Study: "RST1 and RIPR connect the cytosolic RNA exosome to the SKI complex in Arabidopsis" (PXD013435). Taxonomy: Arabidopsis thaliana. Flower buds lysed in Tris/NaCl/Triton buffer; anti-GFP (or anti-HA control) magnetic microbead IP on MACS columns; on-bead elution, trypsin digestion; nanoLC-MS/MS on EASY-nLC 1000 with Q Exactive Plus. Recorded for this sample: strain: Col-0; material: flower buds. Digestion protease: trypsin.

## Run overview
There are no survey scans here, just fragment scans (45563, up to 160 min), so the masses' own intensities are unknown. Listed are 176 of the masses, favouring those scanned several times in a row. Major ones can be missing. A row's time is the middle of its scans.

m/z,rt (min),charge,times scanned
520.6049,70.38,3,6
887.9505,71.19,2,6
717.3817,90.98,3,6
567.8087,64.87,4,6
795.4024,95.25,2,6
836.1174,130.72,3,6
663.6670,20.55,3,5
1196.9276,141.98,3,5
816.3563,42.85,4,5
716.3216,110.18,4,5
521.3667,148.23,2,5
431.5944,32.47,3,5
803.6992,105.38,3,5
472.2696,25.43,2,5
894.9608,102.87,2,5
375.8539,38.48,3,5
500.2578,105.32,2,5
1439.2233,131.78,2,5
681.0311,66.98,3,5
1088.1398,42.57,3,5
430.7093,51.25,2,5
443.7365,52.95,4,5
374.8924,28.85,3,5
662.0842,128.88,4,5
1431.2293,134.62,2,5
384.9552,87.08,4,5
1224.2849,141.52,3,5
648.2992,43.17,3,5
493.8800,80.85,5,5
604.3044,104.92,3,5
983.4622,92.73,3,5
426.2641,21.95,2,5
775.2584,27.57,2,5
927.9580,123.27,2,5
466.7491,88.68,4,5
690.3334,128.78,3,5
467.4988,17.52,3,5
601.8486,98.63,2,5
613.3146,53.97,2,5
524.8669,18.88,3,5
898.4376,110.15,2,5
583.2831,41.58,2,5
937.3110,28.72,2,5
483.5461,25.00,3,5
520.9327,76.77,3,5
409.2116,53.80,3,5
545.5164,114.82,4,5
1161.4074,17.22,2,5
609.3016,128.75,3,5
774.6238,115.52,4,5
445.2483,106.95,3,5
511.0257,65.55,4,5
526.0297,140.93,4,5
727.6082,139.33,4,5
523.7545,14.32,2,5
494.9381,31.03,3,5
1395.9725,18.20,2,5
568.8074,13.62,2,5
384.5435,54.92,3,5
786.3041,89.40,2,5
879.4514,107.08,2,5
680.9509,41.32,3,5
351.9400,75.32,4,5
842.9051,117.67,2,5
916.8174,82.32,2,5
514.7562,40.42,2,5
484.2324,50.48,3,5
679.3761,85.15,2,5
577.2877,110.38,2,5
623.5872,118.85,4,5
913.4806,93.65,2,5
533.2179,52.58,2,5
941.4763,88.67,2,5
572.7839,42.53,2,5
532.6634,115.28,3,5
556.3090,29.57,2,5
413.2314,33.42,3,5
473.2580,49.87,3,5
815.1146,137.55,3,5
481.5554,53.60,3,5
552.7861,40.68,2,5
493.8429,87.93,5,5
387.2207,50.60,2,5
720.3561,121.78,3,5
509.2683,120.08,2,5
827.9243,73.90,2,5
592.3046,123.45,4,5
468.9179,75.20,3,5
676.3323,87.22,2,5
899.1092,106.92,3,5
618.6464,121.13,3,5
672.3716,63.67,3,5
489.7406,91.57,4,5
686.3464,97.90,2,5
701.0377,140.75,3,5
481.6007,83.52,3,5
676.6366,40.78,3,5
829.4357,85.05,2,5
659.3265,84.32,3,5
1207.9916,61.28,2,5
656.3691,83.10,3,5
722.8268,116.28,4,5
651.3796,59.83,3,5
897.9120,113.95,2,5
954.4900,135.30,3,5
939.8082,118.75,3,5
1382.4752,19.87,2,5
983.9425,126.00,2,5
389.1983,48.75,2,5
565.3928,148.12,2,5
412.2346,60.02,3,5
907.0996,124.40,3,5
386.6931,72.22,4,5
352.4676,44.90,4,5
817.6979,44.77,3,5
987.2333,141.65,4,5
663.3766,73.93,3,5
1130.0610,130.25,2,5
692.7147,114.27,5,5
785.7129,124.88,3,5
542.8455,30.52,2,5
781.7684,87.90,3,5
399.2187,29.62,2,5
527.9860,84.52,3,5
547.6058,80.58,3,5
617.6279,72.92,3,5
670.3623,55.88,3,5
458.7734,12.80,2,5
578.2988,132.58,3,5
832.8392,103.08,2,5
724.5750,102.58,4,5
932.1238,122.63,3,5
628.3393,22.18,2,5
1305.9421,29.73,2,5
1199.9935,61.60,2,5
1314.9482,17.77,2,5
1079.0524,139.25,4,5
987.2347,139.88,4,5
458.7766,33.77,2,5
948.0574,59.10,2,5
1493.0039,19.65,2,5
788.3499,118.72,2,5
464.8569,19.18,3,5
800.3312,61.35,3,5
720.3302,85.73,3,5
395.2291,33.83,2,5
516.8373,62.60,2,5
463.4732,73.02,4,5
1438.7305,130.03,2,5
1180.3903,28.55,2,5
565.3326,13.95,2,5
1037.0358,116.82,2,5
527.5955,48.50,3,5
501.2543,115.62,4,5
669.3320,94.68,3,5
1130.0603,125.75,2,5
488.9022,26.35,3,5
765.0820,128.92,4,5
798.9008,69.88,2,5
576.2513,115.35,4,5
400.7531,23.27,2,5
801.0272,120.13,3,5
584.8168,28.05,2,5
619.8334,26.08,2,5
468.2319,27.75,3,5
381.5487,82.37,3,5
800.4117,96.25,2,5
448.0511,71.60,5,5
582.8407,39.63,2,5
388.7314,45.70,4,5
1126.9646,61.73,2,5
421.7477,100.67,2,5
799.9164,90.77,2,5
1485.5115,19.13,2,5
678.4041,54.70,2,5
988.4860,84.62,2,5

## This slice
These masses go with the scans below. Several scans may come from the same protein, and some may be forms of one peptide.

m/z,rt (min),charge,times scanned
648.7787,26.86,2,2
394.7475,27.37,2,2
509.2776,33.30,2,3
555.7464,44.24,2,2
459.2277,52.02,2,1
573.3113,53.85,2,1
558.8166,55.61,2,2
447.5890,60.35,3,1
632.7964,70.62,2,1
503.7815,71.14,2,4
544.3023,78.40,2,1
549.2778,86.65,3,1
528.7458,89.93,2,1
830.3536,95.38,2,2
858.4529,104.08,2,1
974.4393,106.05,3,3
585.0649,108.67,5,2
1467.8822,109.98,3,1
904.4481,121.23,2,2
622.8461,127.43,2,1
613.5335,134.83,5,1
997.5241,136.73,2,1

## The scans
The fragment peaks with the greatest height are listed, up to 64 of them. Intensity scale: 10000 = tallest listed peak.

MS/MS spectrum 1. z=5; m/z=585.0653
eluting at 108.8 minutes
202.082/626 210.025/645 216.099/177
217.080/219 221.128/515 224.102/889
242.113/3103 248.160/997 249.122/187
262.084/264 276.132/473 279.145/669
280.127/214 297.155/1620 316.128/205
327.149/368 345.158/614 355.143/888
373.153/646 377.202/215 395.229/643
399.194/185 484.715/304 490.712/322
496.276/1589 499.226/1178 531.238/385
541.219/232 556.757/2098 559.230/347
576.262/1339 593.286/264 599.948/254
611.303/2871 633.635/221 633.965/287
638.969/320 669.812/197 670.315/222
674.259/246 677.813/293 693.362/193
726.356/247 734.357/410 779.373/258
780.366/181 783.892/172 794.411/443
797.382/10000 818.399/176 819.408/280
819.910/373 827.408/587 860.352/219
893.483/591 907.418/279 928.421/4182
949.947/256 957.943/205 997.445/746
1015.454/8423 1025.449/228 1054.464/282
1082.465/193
What it could be:
* SNWEAGNTFTC[Carbamidomethyl]SVLHEGLHNH[Oxidation]HTEK (0.10)
* SNWEAGNTFTC[Carbamidomethyl]SVLHEGLHNHH[Oxidation]TEK (0.10)
* SNWEAGNTFTC[Carbamidomethyl]SVLH[Oxidation]EGLHNHHTEK (0.10)
* SNWEAGNTFTC[Carbamidomethyl]SVLHEGLH[Oxidation]NHHTEK (0.10)
* anything else (0.60)
The doubt is over which residue is modified.
Fragment annotation (best match): 377.202 = y3, 677.813 = y11 2+, 734.357 = y12 2+, 783.892 = y13 2+, 827.408 = y14 2+, 907.418 = y15 2+, 957.943 = y16 2+, 638.969 = y16 3+, 202.082 = b2, 860.352 = b8, 249.122 = y4-NH3 2+, 818.399 = y14-H2O 2+

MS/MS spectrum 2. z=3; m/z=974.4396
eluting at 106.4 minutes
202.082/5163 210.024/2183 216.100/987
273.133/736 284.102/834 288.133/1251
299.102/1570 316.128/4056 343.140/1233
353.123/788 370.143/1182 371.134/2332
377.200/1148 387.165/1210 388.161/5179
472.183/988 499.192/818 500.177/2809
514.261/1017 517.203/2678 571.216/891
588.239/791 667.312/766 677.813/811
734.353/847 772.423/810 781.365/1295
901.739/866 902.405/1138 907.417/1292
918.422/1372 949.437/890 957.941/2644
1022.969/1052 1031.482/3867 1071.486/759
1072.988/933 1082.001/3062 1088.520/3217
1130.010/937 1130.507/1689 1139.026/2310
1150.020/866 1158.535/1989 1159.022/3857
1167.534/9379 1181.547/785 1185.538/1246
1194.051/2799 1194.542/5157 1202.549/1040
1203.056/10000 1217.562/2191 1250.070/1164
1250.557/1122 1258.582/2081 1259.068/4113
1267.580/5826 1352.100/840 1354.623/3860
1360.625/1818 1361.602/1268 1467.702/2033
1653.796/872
What it could be:
* SNWEAGNTFTC[Carbamidomethyl]SVLHEGLHNH[Oxidation]HTEK (0.70)
* anything else (0.30)
Fragment annotation: 377.200 = y3, 514.261 = y4, 667.312 = y5, 781.365 = y6, 918.422 = y7, 1088.520 = y9, 1217.562 = y10, 1354.623 = y11, 677.813 = y11 2+, 1467.702 = y12, 734.353 = y12 2+, 1653.796 = y14, 907.417 = y15 2+, 957.941 = y16 2+, 1082.001 = y18 2+, 1139.026 = y19 2+, 1167.534 = y20 2+, 1203.056 = y21 2+, 1267.580 = y22 2+, 1360.625 = y23 2+, 202.082 = b2, 388.161 = b3, 517.203 = b4, 588.239 = b5, 1071.486 = y9-NH3, 949.437 = y16-NH3 2+, 1022.969 = y17-NH3 2+, 1072.988 = y18-H2O 2+, 1130.010 = y19-H2O 2+, 1130.507 = y19-NH3 2+, 1158.535 = y20-H2O 2+, 1159.022 = y20-NH3 2+, 1194.051 = y21-H2O 2+, 1194.542 = y21-NH3 2+, 1258.582 = y22-H2O 2+, 1259.068 = y22-NH3 2+, 1352.100 = y23-NH3 2+, 371.134 = b3-NH3, 499.192 = b4-H2O, 500.177 = b4-NH3, 571.216 = b5-NH3, 288.133 = internal-WE-CO, 316.128 = internal-WE, 387.165 = internal-WEA

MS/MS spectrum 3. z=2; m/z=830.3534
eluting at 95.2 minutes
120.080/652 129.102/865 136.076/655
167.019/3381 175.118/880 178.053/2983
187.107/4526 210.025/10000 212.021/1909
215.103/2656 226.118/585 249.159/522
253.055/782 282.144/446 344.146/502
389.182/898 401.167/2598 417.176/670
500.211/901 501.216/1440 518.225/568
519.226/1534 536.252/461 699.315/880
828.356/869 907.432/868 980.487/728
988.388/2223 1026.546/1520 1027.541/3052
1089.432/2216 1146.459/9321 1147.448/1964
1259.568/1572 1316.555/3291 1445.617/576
What it could be:
* DVEGLGTC[Carbamidomethyl]EYTMER (0.99)
From: Very-long-chain aldehyde decarbonylase CER3 (CER3, Q8H1Z0)
Fragment annotation: 175.118 = y1, 536.252 = y4, 699.315 = y5, 828.356 = y6, 988.388 = y7, 1089.432 = y8, 1146.459 = y9, 1316.555 = y11, 1445.617 = y12, 215.103 = b2, 344.146 = b3, 401.167 = b4, 519.226 = y4-NH3, 187.107 = a2, 136.076 = imm. Y

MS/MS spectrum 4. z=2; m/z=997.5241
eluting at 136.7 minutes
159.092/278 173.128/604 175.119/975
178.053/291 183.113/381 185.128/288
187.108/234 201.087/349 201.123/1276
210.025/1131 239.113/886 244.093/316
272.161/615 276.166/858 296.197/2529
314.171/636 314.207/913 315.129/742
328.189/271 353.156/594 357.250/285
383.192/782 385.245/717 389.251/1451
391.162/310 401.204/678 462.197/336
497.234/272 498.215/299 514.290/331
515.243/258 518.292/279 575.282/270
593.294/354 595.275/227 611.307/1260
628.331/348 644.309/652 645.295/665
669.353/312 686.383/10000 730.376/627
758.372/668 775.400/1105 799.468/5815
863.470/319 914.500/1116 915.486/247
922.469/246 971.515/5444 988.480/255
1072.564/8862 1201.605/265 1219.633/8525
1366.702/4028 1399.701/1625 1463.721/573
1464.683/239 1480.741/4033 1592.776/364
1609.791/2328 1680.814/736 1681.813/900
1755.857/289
What it could be:
* LSLAENFFTGDIPAEITR (0.45)
* LSIAENFFTGDIPAEITR (0.45)
The I/L forms fit the peaks equally well.
From: hypothetical protein (At3g59510, A0A5S9XMG2)
Fragment annotation (best match): 175.119 = y1, 276.166 = y2, 389.251 = y3, 518.292 = y4, 686.383 = y6, 799.468 = y7, 914.500 = y8, 971.515 = y9, 1072.564 = y10, 1219.633 = y11, 1366.702 = y12, 1480.741 = y13, 1609.791 = y14, 1680.814 = y15, 201.123 = b2, 314.207 = b3, 385.245 = b4, 514.290 = b5, 628.331 = b6, 775.400 = b7, 922.469 = b8, 669.353 = y6-NH3, 1463.721 = y13-NH3, 183.113 = b2-H2O, 296.197 = b3-H2O, 611.307 = b6-NH3, 758.372 = b7-NH3, 173.128 = a2, 357.250 = a4, 185.128 = internal-LA, 201.087 = internal-AE, 244.093 = internal-EN, 272.161 = internal-SLA, 314.171 = internal-LAE, 315.129 = internal-AEN, 383.192 = internal-GDIP, 391.162 = internal-ENF, 401.204 = internal-SLAE, 462.197 = internal-AENF, 1681.813 = y15 iso1

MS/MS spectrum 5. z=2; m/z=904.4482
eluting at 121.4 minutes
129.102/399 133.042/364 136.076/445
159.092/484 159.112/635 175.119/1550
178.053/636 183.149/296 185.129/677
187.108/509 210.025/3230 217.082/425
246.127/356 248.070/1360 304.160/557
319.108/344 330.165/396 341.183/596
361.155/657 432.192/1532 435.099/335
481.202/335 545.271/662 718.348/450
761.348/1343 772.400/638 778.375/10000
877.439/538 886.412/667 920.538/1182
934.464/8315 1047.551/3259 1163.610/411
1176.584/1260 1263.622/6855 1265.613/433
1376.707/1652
What it could be:
* IASC[Carbamidomethyl]ISEIGVPFTEER (0.99)
From: Uncharacterized protein (AN1_LOCUS12464, A0A654F644)
Fragment annotation: 175.119 = y1, 304.160 = y2, 778.375 = y6, 877.439 = y7, 934.464 = y8, 1047.551 = y9, 1176.584 = y10, 1263.622 = y11, 1376.707 = y12, 185.129 = b2, 432.192 = b4, 545.271 = b5, 761.348 = b7, 217.082 = internal-SE, 248.070 = internal-SC[Carbamidomethyl], 319.108 = internal-ASC[Carbamidomethyl], 330.165 = internal-ISE, 361.155 = internal-SC[Carbamidomethyl]I, 133.042 = imm. C(cam)

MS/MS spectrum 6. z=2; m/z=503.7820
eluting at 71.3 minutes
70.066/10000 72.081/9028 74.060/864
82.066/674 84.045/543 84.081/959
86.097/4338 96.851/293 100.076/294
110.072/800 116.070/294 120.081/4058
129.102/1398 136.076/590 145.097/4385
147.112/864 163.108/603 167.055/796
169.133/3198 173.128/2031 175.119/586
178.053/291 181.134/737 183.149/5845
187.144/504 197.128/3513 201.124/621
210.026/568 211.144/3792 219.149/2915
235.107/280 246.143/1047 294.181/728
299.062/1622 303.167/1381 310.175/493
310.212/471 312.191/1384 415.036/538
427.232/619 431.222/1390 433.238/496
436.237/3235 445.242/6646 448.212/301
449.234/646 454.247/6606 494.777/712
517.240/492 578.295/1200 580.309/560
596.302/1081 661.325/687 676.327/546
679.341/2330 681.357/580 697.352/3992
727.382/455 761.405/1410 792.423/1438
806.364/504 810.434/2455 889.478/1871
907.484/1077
What it could be:
* VPPFMIFR (0.30)
* anything else (0.70)
From: F-box/kelch-repeat protein At5g15710 (At5g15710, Q9LFV5), if the peptide is right
Fragment annotation: 175.119 = y1, 810.434 = y6, 907.484 = y7, 454.247 = y7 2+, 197.128 = b2, 294.181 = b3, 169.133 = a2, 494.777 = precursor-H2O 2+, 70.066 = imm. P, 72.081 = imm. V, 86.097 = imm. L/I, 120.081 = imm. F

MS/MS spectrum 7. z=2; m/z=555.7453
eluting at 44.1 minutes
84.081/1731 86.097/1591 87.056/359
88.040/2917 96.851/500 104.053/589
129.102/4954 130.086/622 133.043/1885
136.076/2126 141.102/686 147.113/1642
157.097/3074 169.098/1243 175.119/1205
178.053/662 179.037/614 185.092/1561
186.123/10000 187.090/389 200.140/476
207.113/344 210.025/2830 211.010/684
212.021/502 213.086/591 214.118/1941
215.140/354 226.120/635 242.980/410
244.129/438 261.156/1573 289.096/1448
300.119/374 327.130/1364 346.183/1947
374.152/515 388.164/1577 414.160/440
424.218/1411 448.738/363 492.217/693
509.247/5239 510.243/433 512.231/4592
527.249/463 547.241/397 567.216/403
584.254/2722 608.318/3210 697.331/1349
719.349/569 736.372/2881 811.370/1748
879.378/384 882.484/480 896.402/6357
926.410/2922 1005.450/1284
What it could be:
* SPDNLC[Carbamidomethyl]YNK (0.90)
From: Probable methyltransferase PMT21 (ERD3, Q94II3)
Fragment annotation: 147.113 = y1, 261.156 = y2, 424.218 = y3, 584.254 = y4, 697.331 = y5, 811.370 = y6, 926.410 = y7, 512.231 = y8 2+, 185.092 = b2, 300.119 = b3, 414.160 = b4, 527.249 = b5, 129.102 = y1-H2O, 130.086 = y1-NH3, 244.129 = y2-NH3, 567.216 = y4-NH3, 1005.450 = y8-H2O, 157.097 = a2, 547.241 = precursor-NH3 2+, 327.130 = internal-PDN, 388.164 = internal-NLC[Carbamidomethyl], 84.081 = imm. K-NH3, 86.097 = imm. L/I, 87.056 = imm. N, 88.040 = imm. D, 133.043 = imm. C(cam), 136.076 = imm. Y
Likely also present: NVC[Carbamidomethyl]QVYGNR (2+), giving 175.119 = y1, 214.118 = b2, 346.183 = y3, 374.152 = b3, 509.247 = y4, 608.318 = y5, 736.372 = y6, 896.402 = y7

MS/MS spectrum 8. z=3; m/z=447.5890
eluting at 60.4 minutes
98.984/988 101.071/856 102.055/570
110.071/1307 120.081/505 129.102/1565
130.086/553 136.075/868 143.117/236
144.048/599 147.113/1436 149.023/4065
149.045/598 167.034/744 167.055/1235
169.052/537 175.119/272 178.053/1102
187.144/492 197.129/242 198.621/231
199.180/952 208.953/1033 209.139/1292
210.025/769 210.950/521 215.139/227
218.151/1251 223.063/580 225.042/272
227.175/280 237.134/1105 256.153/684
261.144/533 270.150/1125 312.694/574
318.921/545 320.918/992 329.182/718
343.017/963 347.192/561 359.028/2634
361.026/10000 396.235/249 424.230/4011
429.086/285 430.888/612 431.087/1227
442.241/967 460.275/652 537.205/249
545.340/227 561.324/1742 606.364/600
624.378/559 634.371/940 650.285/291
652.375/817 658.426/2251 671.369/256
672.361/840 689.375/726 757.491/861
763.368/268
What it could be:
* EGRVPLQTIEAK (0.99)
From: Small ribosomal subunit protein uS3c (rps3, P56798)
Fragment annotation: 147.113 = y1, 218.151 = y2, 347.192 = y3, 460.275 = y4, 561.324 = y5, 689.375 = y6, 606.364 = y11 2+, 442.241 = b4, 270.150 = b5 2+, 652.375 = b6, 129.102 = y1-H2O, 130.086 = y1-NH3, 329.182 = y3-H2O, 671.369 = y6-H2O, 672.361 = y6-NH3, 424.230 = b4-H2O, 261.144 = b5-H2O 2+, 634.371 = b6-H2O, 102.055 = a1, 101.071 = imm. Q

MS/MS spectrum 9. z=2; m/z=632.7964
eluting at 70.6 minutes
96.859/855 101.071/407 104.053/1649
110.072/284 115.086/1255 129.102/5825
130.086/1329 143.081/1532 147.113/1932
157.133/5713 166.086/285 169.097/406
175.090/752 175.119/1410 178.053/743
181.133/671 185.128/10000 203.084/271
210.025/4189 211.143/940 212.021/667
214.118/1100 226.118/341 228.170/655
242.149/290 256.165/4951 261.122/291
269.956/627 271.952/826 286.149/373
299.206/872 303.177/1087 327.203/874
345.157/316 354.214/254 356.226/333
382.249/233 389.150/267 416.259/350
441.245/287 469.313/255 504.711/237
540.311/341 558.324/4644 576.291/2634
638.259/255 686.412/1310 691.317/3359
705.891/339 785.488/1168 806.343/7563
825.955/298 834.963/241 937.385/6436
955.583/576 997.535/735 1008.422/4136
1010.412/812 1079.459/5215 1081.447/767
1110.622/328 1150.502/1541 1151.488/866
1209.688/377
What it could be:
* LAAAMDDC[Carbamidomethyl]LQR as its M+1 isotope (0.99)
From: Uncharacterized protein (AN1_LOCUS12464, A0A654F644)
Fragment annotation: 175.119 = y1, 303.177 = y2, 416.259 = y3, 576.291 = y4, 691.317 = y5, 806.343 = y6, 937.385 = y7, 1008.422 = y8, 504.711 = y8 2+, 1079.459 = y9, 1150.502 = y10, 185.128 = b2, 256.165 = b3, 327.203 = b4, 286.149 = y2-NH3, 157.133 = a2, 228.170 = a3, 299.206 = a4, 115.086 = internal-AA-CO, 143.081 = internal-AA, 175.090 = internal-AM-CO, 203.084 = internal-AM, 214.118 = internal-AAA, 242.149 = internal-LQ, 345.157 = internal-AAAM, 389.150 = internal-DC[Carbamidomethyl]L, 101.071 = imm. Q, 104.053 = imm. M

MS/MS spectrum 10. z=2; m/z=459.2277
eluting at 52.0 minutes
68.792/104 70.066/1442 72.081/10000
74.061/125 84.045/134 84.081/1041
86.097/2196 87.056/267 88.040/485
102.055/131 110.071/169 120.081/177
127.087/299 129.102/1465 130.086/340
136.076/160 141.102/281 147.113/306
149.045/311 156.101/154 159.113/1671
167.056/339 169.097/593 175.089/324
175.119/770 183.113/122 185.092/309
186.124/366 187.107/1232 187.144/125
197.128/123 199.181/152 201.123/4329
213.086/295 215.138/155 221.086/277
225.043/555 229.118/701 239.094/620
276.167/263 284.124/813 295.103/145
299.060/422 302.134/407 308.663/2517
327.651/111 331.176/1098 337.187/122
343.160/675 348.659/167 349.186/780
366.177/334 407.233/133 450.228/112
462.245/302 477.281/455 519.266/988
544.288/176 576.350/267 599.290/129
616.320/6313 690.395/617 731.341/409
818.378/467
What it could be:
* VSDPGWTR (0.99)
From: Uncharacterized protein (AN1_LOCUS12464, A0A654F644)
Fragment annotation: 175.119 = y1, 276.167 = y2, 462.245 = y3, 519.266 = y4, 616.320 = y5, 308.663 = y5 2+, 731.341 = y6, 366.177 = y6 2+, 818.378 = y7, 187.107 = b2, 302.134 = b3, 599.290 = y5-NH3, 169.097 = b2-H2O, 284.124 = b3-H2O, 159.113 = a2, 185.092 = internal-DP-CO, 213.086 = internal-DP, 70.066 = imm. P, 72.081 = imm. V, 74.061 = imm. T, 88.040 = imm. D

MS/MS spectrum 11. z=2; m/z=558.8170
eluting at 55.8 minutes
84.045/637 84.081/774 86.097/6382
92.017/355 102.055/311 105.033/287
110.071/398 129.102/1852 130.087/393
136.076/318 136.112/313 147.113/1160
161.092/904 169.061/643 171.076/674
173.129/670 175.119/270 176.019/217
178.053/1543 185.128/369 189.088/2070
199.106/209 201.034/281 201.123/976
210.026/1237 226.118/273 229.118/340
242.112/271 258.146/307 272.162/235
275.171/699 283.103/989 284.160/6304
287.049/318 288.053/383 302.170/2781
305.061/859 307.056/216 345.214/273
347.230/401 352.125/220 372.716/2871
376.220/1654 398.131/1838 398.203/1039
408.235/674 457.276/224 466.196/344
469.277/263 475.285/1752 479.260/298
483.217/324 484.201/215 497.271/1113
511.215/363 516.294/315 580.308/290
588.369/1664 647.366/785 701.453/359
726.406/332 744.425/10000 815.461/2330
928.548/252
What it could be:
* TSLAPGSGVVTK (0.99)
From: Aconitate hydratase 3, mitochondrial (ACO3, Q9SIB9) (or a close relative)
Fragment annotation: 147.113 = y1, 347.230 = y3, 647.366 = y7, 744.425 = y8, 372.716 = y8 2+, 815.461 = y9, 408.235 = y9 2+, 928.548 = y10, 189.088 = b2, 302.170 = b3, 129.102 = y1-H2O, 130.087 = y1-NH3, 726.406 = y8-H2O, 171.076 = b2-H2O, 284.160 = b3-H2O, 161.092 = a2, 173.129 = internal-SL-CO, 185.128 = internal-LA, 201.123 = internal-SL, 226.118 = internal-APG, 242.112 = internal-PGS, 272.162 = internal-SLA, 398.203 = internal-PGSGV, 497.271 = internal-PGSGVV, 84.081 = imm. K-NH3, 86.097 = imm. L/I

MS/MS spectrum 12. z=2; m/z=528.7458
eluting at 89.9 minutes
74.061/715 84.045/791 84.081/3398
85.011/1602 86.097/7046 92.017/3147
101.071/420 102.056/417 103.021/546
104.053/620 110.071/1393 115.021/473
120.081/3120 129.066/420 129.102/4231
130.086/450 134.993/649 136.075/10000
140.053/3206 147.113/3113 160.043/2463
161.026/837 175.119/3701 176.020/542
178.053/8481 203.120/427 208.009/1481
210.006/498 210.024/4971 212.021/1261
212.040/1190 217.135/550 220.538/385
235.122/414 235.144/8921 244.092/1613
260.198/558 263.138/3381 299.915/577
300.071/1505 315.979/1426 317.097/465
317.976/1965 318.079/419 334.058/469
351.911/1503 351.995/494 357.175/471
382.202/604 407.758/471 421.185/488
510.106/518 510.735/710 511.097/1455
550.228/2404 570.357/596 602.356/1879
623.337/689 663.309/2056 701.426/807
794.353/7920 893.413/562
What it could be:
* YVMLEMDR (0.99)
From: Probable methyltransferase PMT21 (ERD3, Q94II3)
Fragment annotation: 175.119 = y1, 421.185 = y3, 550.228 = y4, 663.309 = y5, 794.353 = y6, 893.413 = y7, 263.138 = b2, 235.144 = a2, 84.045 = imm. E-H2O, 86.097 = imm. L/I, 102.056 = imm. E, 104.053 = imm. M, 136.075 = imm. Y

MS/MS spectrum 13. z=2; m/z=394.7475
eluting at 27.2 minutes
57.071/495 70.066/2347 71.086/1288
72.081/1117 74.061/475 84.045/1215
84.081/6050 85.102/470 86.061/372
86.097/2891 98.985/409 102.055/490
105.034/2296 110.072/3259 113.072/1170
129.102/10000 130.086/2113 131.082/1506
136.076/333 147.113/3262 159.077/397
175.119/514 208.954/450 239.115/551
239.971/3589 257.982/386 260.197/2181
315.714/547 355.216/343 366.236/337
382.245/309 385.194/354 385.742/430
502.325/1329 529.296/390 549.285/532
What it could be: no confident match

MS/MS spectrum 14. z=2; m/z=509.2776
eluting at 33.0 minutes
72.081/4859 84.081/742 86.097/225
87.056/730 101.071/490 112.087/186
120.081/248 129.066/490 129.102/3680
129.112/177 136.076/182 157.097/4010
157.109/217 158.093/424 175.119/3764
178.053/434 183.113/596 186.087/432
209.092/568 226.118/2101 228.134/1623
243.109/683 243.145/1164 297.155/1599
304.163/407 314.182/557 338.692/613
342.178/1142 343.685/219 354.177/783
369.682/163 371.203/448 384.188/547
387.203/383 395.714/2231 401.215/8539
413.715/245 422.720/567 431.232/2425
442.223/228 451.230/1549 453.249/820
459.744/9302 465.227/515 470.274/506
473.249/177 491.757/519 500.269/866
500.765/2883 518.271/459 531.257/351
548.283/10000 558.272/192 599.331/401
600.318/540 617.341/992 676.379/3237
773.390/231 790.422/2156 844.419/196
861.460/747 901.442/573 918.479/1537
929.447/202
What it could be:
* VGANKFPER (0.99)
From: Aquaporin PIP1-1 (PIP1-1, P61837) (or a close relative)
Fragment annotation: 175.119 = y1, 304.163 = y2, 401.215 = y3, 548.283 = y4, 676.379 = y5, 338.692 = y5 2+, 790.422 = y6, 395.714 = y6 2+, 861.460 = y7, 431.232 = y7 2+, 918.479 = y8, 459.744 = y8 2+, 157.097 = b2, 228.134 = b3, 342.178 = b4, 470.274 = b5, 617.341 = b6, 157.109 = y1-H2O, 158.093 = y1-NH3, 384.188 = y3-NH3, 531.257 = y4-NH3, 773.390 = y6-NH3, 387.203 = y6-NH3 2+, 422.720 = y7-NH3 2+, 451.230 = y8-NH3 2+, 453.249 = b5-NH3, 599.331 = b6-H2O, 600.318 = b6-NH3, 129.102 = a2, 314.182 = a4, 500.269 = precursor-H2O 2+, 500.765 = precursor-NH3 2+, 101.071 = internal-GA-CO, 129.066 = internal-GA, 186.087 = internal-AN, 243.109 = internal-GAN, 243.145 = internal-NK, 371.203 = internal-GANK, 72.081 = imm. V, 84.081 = imm. K-NH3, 87.056 = imm. N, 112.087 = imm. R-NH3, 120.081 = imm. F, 129.112 = imm. R

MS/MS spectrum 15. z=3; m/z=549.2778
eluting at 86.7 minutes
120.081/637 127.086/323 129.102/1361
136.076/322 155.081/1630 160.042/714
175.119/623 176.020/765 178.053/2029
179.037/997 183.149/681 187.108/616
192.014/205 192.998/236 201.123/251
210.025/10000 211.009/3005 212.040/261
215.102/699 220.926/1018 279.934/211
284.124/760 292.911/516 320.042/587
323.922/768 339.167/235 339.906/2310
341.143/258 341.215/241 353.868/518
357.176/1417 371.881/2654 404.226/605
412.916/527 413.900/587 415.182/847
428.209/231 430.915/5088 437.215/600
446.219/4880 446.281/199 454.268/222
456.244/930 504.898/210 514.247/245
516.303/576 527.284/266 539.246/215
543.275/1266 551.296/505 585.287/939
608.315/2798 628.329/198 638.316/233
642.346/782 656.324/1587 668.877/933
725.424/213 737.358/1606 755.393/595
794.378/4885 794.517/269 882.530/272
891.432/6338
What it could be:
* [Acetyl]-AKDVEAVPGEGFQTR (0.99)
From: Aquaporin PIP2-1 (PIP2-1, P43286)
Fragment annotation: 175.119 = y1, 404.226 = y3, 551.296 = y4, 608.315 = y5, 737.358 = y6, 794.378 = y7, 891.432 = y8, 446.219 = y8 2+, 357.176 = b3, 456.244 = b4, 585.287 = b5, 656.324 = b6, 755.393 = b7, 437.215 = y8-H2O 2+, 339.167 = b3-H2O, 638.316 = b6-H2O, 628.329 = a6, 543.275 = precursor-H2O 3+, 127.086 = internal-PG-CO, 155.081 = internal-PG, 187.108 = internal-DV-CO, 215.102 = internal-DV, 284.124 = internal-PGE, 341.143 = internal-PGEG, 415.182 = internal-DVEA, 120.081 = imm. F

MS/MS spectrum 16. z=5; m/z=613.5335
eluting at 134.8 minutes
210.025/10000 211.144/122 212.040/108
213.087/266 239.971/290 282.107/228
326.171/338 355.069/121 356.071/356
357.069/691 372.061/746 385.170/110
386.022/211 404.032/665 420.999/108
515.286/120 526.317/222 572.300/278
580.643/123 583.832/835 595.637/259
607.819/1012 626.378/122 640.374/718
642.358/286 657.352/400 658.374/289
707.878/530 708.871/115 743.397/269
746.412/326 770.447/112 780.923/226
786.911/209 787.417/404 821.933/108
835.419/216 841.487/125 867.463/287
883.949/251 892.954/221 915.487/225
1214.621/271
What it could be: no reliable match

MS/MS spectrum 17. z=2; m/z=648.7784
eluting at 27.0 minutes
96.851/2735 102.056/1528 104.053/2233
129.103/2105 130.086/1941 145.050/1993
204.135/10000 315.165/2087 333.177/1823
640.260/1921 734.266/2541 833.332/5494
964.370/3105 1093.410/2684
What it could be:
* RQC[Carbamidomethyl]C[Carbamidomethyl]EVMEGK (0.90)
From: Uncharacterized protein (AN1_LOCUS12464, A0A654F644)
Fragment annotation: 204.135 = y2, 333.177 = y3, 734.266 = b5, 833.332 = b6, 964.370 = b7, 1093.410 = b8, 129.103 = y1-H2O, 130.086 = y1-NH3, 315.165 = y3-H2O, 640.260 = precursor-NH3 2+, 102.056 = imm. E, 104.053 = imm. M

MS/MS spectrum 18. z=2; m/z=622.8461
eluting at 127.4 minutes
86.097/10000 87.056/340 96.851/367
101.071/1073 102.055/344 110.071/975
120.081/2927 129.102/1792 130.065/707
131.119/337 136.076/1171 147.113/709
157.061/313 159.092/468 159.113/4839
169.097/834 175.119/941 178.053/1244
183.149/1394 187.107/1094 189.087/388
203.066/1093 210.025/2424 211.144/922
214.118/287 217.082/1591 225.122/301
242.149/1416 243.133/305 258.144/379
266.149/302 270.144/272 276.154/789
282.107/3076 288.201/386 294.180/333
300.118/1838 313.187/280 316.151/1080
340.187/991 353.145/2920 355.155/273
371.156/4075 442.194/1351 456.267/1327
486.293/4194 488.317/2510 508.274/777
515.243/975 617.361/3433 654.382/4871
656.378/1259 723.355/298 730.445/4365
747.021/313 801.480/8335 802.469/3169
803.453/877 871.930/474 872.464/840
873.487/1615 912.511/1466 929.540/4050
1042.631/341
What it could be:
* SDIQALESIIR (0.99)
From: hypothetical protein (At3g59510, A0A5S9XMG2)
Fragment annotation: 175.119 = y1, 288.201 = y2, 488.317 = y4, 617.361 = y5, 730.445 = y6, 801.480 = y7, 929.540 = y8, 1042.631 = y9, 203.066 = b2, 316.151 = b3, 515.243 = b5, 912.511 = y8-NH3, 456.267 = y8-H2O 2+, 313.187 = internal-IQA, 86.097 = imm. L/I, 101.071 = imm. Q, 102.055 = imm. E

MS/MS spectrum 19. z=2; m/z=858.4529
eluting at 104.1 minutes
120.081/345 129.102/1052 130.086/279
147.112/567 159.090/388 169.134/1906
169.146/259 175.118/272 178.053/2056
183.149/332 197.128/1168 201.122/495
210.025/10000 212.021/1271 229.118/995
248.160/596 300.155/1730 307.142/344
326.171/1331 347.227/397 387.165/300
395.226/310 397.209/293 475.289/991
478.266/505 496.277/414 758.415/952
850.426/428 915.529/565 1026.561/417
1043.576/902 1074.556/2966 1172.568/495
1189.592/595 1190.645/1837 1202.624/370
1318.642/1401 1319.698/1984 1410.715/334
What it could be:
* EAPVEFQNNLVQVTK (0.99)
From: Very-long-chain aldehyde decarbonylase CER3 (CER3, Q8H1Z0)
Fragment annotation: 147.112 = y1, 248.160 = y2, 347.227 = y3, 475.289 = y4, 915.529 = y8, 1043.576 = y9, 1190.645 = y10, 1319.698 = y11, 758.415 = y13 2+, 397.209 = b4, 129.102 = y1-H2O, 130.086 = y1-NH3, 1026.561 = y9-NH3, 326.171 = internal-PVE, 120.081 = imm. F
Likely also present: DLAVEGNEIIREAC[Carbamidomethyl]K (2+), giving 229.118 = b2, 300.155 = b3, 307.142 = y2, 1189.592 = y10, 1318.642 = y11, 1410.715 = b13

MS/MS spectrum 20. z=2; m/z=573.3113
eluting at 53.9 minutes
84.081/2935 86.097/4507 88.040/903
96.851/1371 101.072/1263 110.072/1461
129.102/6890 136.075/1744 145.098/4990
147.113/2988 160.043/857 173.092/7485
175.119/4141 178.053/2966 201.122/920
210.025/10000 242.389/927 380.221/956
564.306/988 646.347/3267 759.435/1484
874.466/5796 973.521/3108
What it could be:
* TAVDIEDVKR (0.99)
From: Calcium-dependent protein kinase 13 (CPK13, Q8W4I7)
Fragment annotation: 175.119 = y1, 646.347 = y5, 759.435 = y6, 380.221 = y6 2+, 874.466 = y7, 973.521 = y8, 173.092 = b2, 145.098 = a2, 564.306 = precursor-H2O 2+, 84.081 = imm. K-NH3, 86.097 = imm. L/I, 88.040 = imm. D

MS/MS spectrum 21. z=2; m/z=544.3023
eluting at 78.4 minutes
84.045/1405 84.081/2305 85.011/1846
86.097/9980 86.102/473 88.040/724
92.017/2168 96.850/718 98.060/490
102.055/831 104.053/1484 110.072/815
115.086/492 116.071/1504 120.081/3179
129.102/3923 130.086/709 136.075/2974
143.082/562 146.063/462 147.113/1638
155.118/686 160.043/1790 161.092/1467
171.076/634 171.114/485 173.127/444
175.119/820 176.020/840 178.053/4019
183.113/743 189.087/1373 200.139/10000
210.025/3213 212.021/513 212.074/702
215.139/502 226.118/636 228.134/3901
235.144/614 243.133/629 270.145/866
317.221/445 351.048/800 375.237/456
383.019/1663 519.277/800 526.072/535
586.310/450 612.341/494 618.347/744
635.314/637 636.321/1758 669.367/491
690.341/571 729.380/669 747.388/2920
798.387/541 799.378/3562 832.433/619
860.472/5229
What it could be:
* NIIEVSDVAK (0.99)
From: Probable methyltransferase PMT21 (ERD3, Q94II3)
Fragment annotation: 147.113 = y1, 317.221 = y3, 519.277 = y5, 618.347 = y6, 747.388 = y7, 860.472 = y8, 228.134 = b2, 129.102 = y1-H2O, 130.086 = y1-NH3, 729.380 = y7-H2O, 200.139 = a2, 84.045 = imm. E-H2O, 84.081 = imm. K-NH3, 86.097 = imm. L/I, 88.040 = imm. D, 102.055 = imm. E

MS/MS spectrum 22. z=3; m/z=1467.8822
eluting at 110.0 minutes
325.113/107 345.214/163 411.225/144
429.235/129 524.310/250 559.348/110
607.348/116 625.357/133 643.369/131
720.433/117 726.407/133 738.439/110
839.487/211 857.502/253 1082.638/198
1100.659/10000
What it could be: no reliable match

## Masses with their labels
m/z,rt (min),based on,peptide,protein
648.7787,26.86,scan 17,RQC[Carbamidomethyl]C[Carbamidomethyl]EVMEGK,Uncharacterized protein (A0A654F644)
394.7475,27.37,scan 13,unlabelled,-
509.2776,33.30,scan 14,VGANKFPER,PIP1-1 (or a close relative)
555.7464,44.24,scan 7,SPDNLC[Carbamidomethyl]YNK,ERD3
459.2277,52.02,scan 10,VSDPGWTR,Uncharacterized protein (A0A654F644)
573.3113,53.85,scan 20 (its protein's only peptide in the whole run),TAVDIEDVKR,CPK13 (rests on one peptide)
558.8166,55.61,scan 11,TSLAPGSGVVTK,ACO3 (or a close relative)
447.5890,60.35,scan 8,EGRVPLQTIEAK,rps3
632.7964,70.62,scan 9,LAAAMDDC[Carbamidomethyl]LQR as its M+1 isotope,Uncharacterized protein (A0A654F644)
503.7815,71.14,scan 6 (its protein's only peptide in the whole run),VPPFMIFR (only a guess),"At5g15710, if the peptide is right (rests on one peptide)"
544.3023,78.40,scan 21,NIIEVSDVAK,ERD3
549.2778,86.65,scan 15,[Acetyl]-AKDVEAVPGEGFQTR,PIP2-1
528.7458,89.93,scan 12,YVMLEMDR,ERD3
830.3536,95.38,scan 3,DVEGLGTC[Carbamidomethyl]EYTMER,CER3
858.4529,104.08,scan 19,EAPVEFQNNLVQVTK,CER3
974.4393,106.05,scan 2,SNWEAGNTFTC[Carbamidomethyl]SVLHEGLHNH[Oxidation]HTEK (uncertain),-
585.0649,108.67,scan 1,SNWEAGNTFTC[Carbamidomethyl]SVLHEGLHNH[Oxidation]HTEK (only a guess),-
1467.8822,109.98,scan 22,unlabelled,-
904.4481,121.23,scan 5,IASC[Carbamidomethyl]ISEIGVPFTEER,Uncharacterized protein (A0A654F644)
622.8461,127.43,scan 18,SDIQALESIIR,hypothetical protein (A0A5S9XMG2)
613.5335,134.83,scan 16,unlabelled,-
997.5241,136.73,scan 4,LSLAENFFTGDIPAEITR (I or L uncertain),hypothetical protein (A0A5S9XMG2)

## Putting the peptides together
- Scans 3 and 19: 2 peptides of Very-long-chain aldehyde decarbonylase CER3 (CER3, Q8H1Z0). These scans cover residues 496-510 and 568-581 of its 632 residues.
- Scans 4 and 18: 2 peptides of hypothetical protein (At3g59510, A0A5S9XMG2). These scans cover residues 42-52 and 148-165 of its 419 residues.
- Scans 5, 9, 10 and 17: 4 peptides of Uncharacterized protein (AN1_LOCUS12464, A0A654F644). These scans cover residues 149-156, 249-259, 270-285 and 474-483 of its 505 residues.
- Scans 7, 12 and 21: 3 peptides of Probable methyltransferase PMT21 (ERD3, Q94II3). These scans cover residues 42-51, 344-352 and 530-537 of its 600 residues.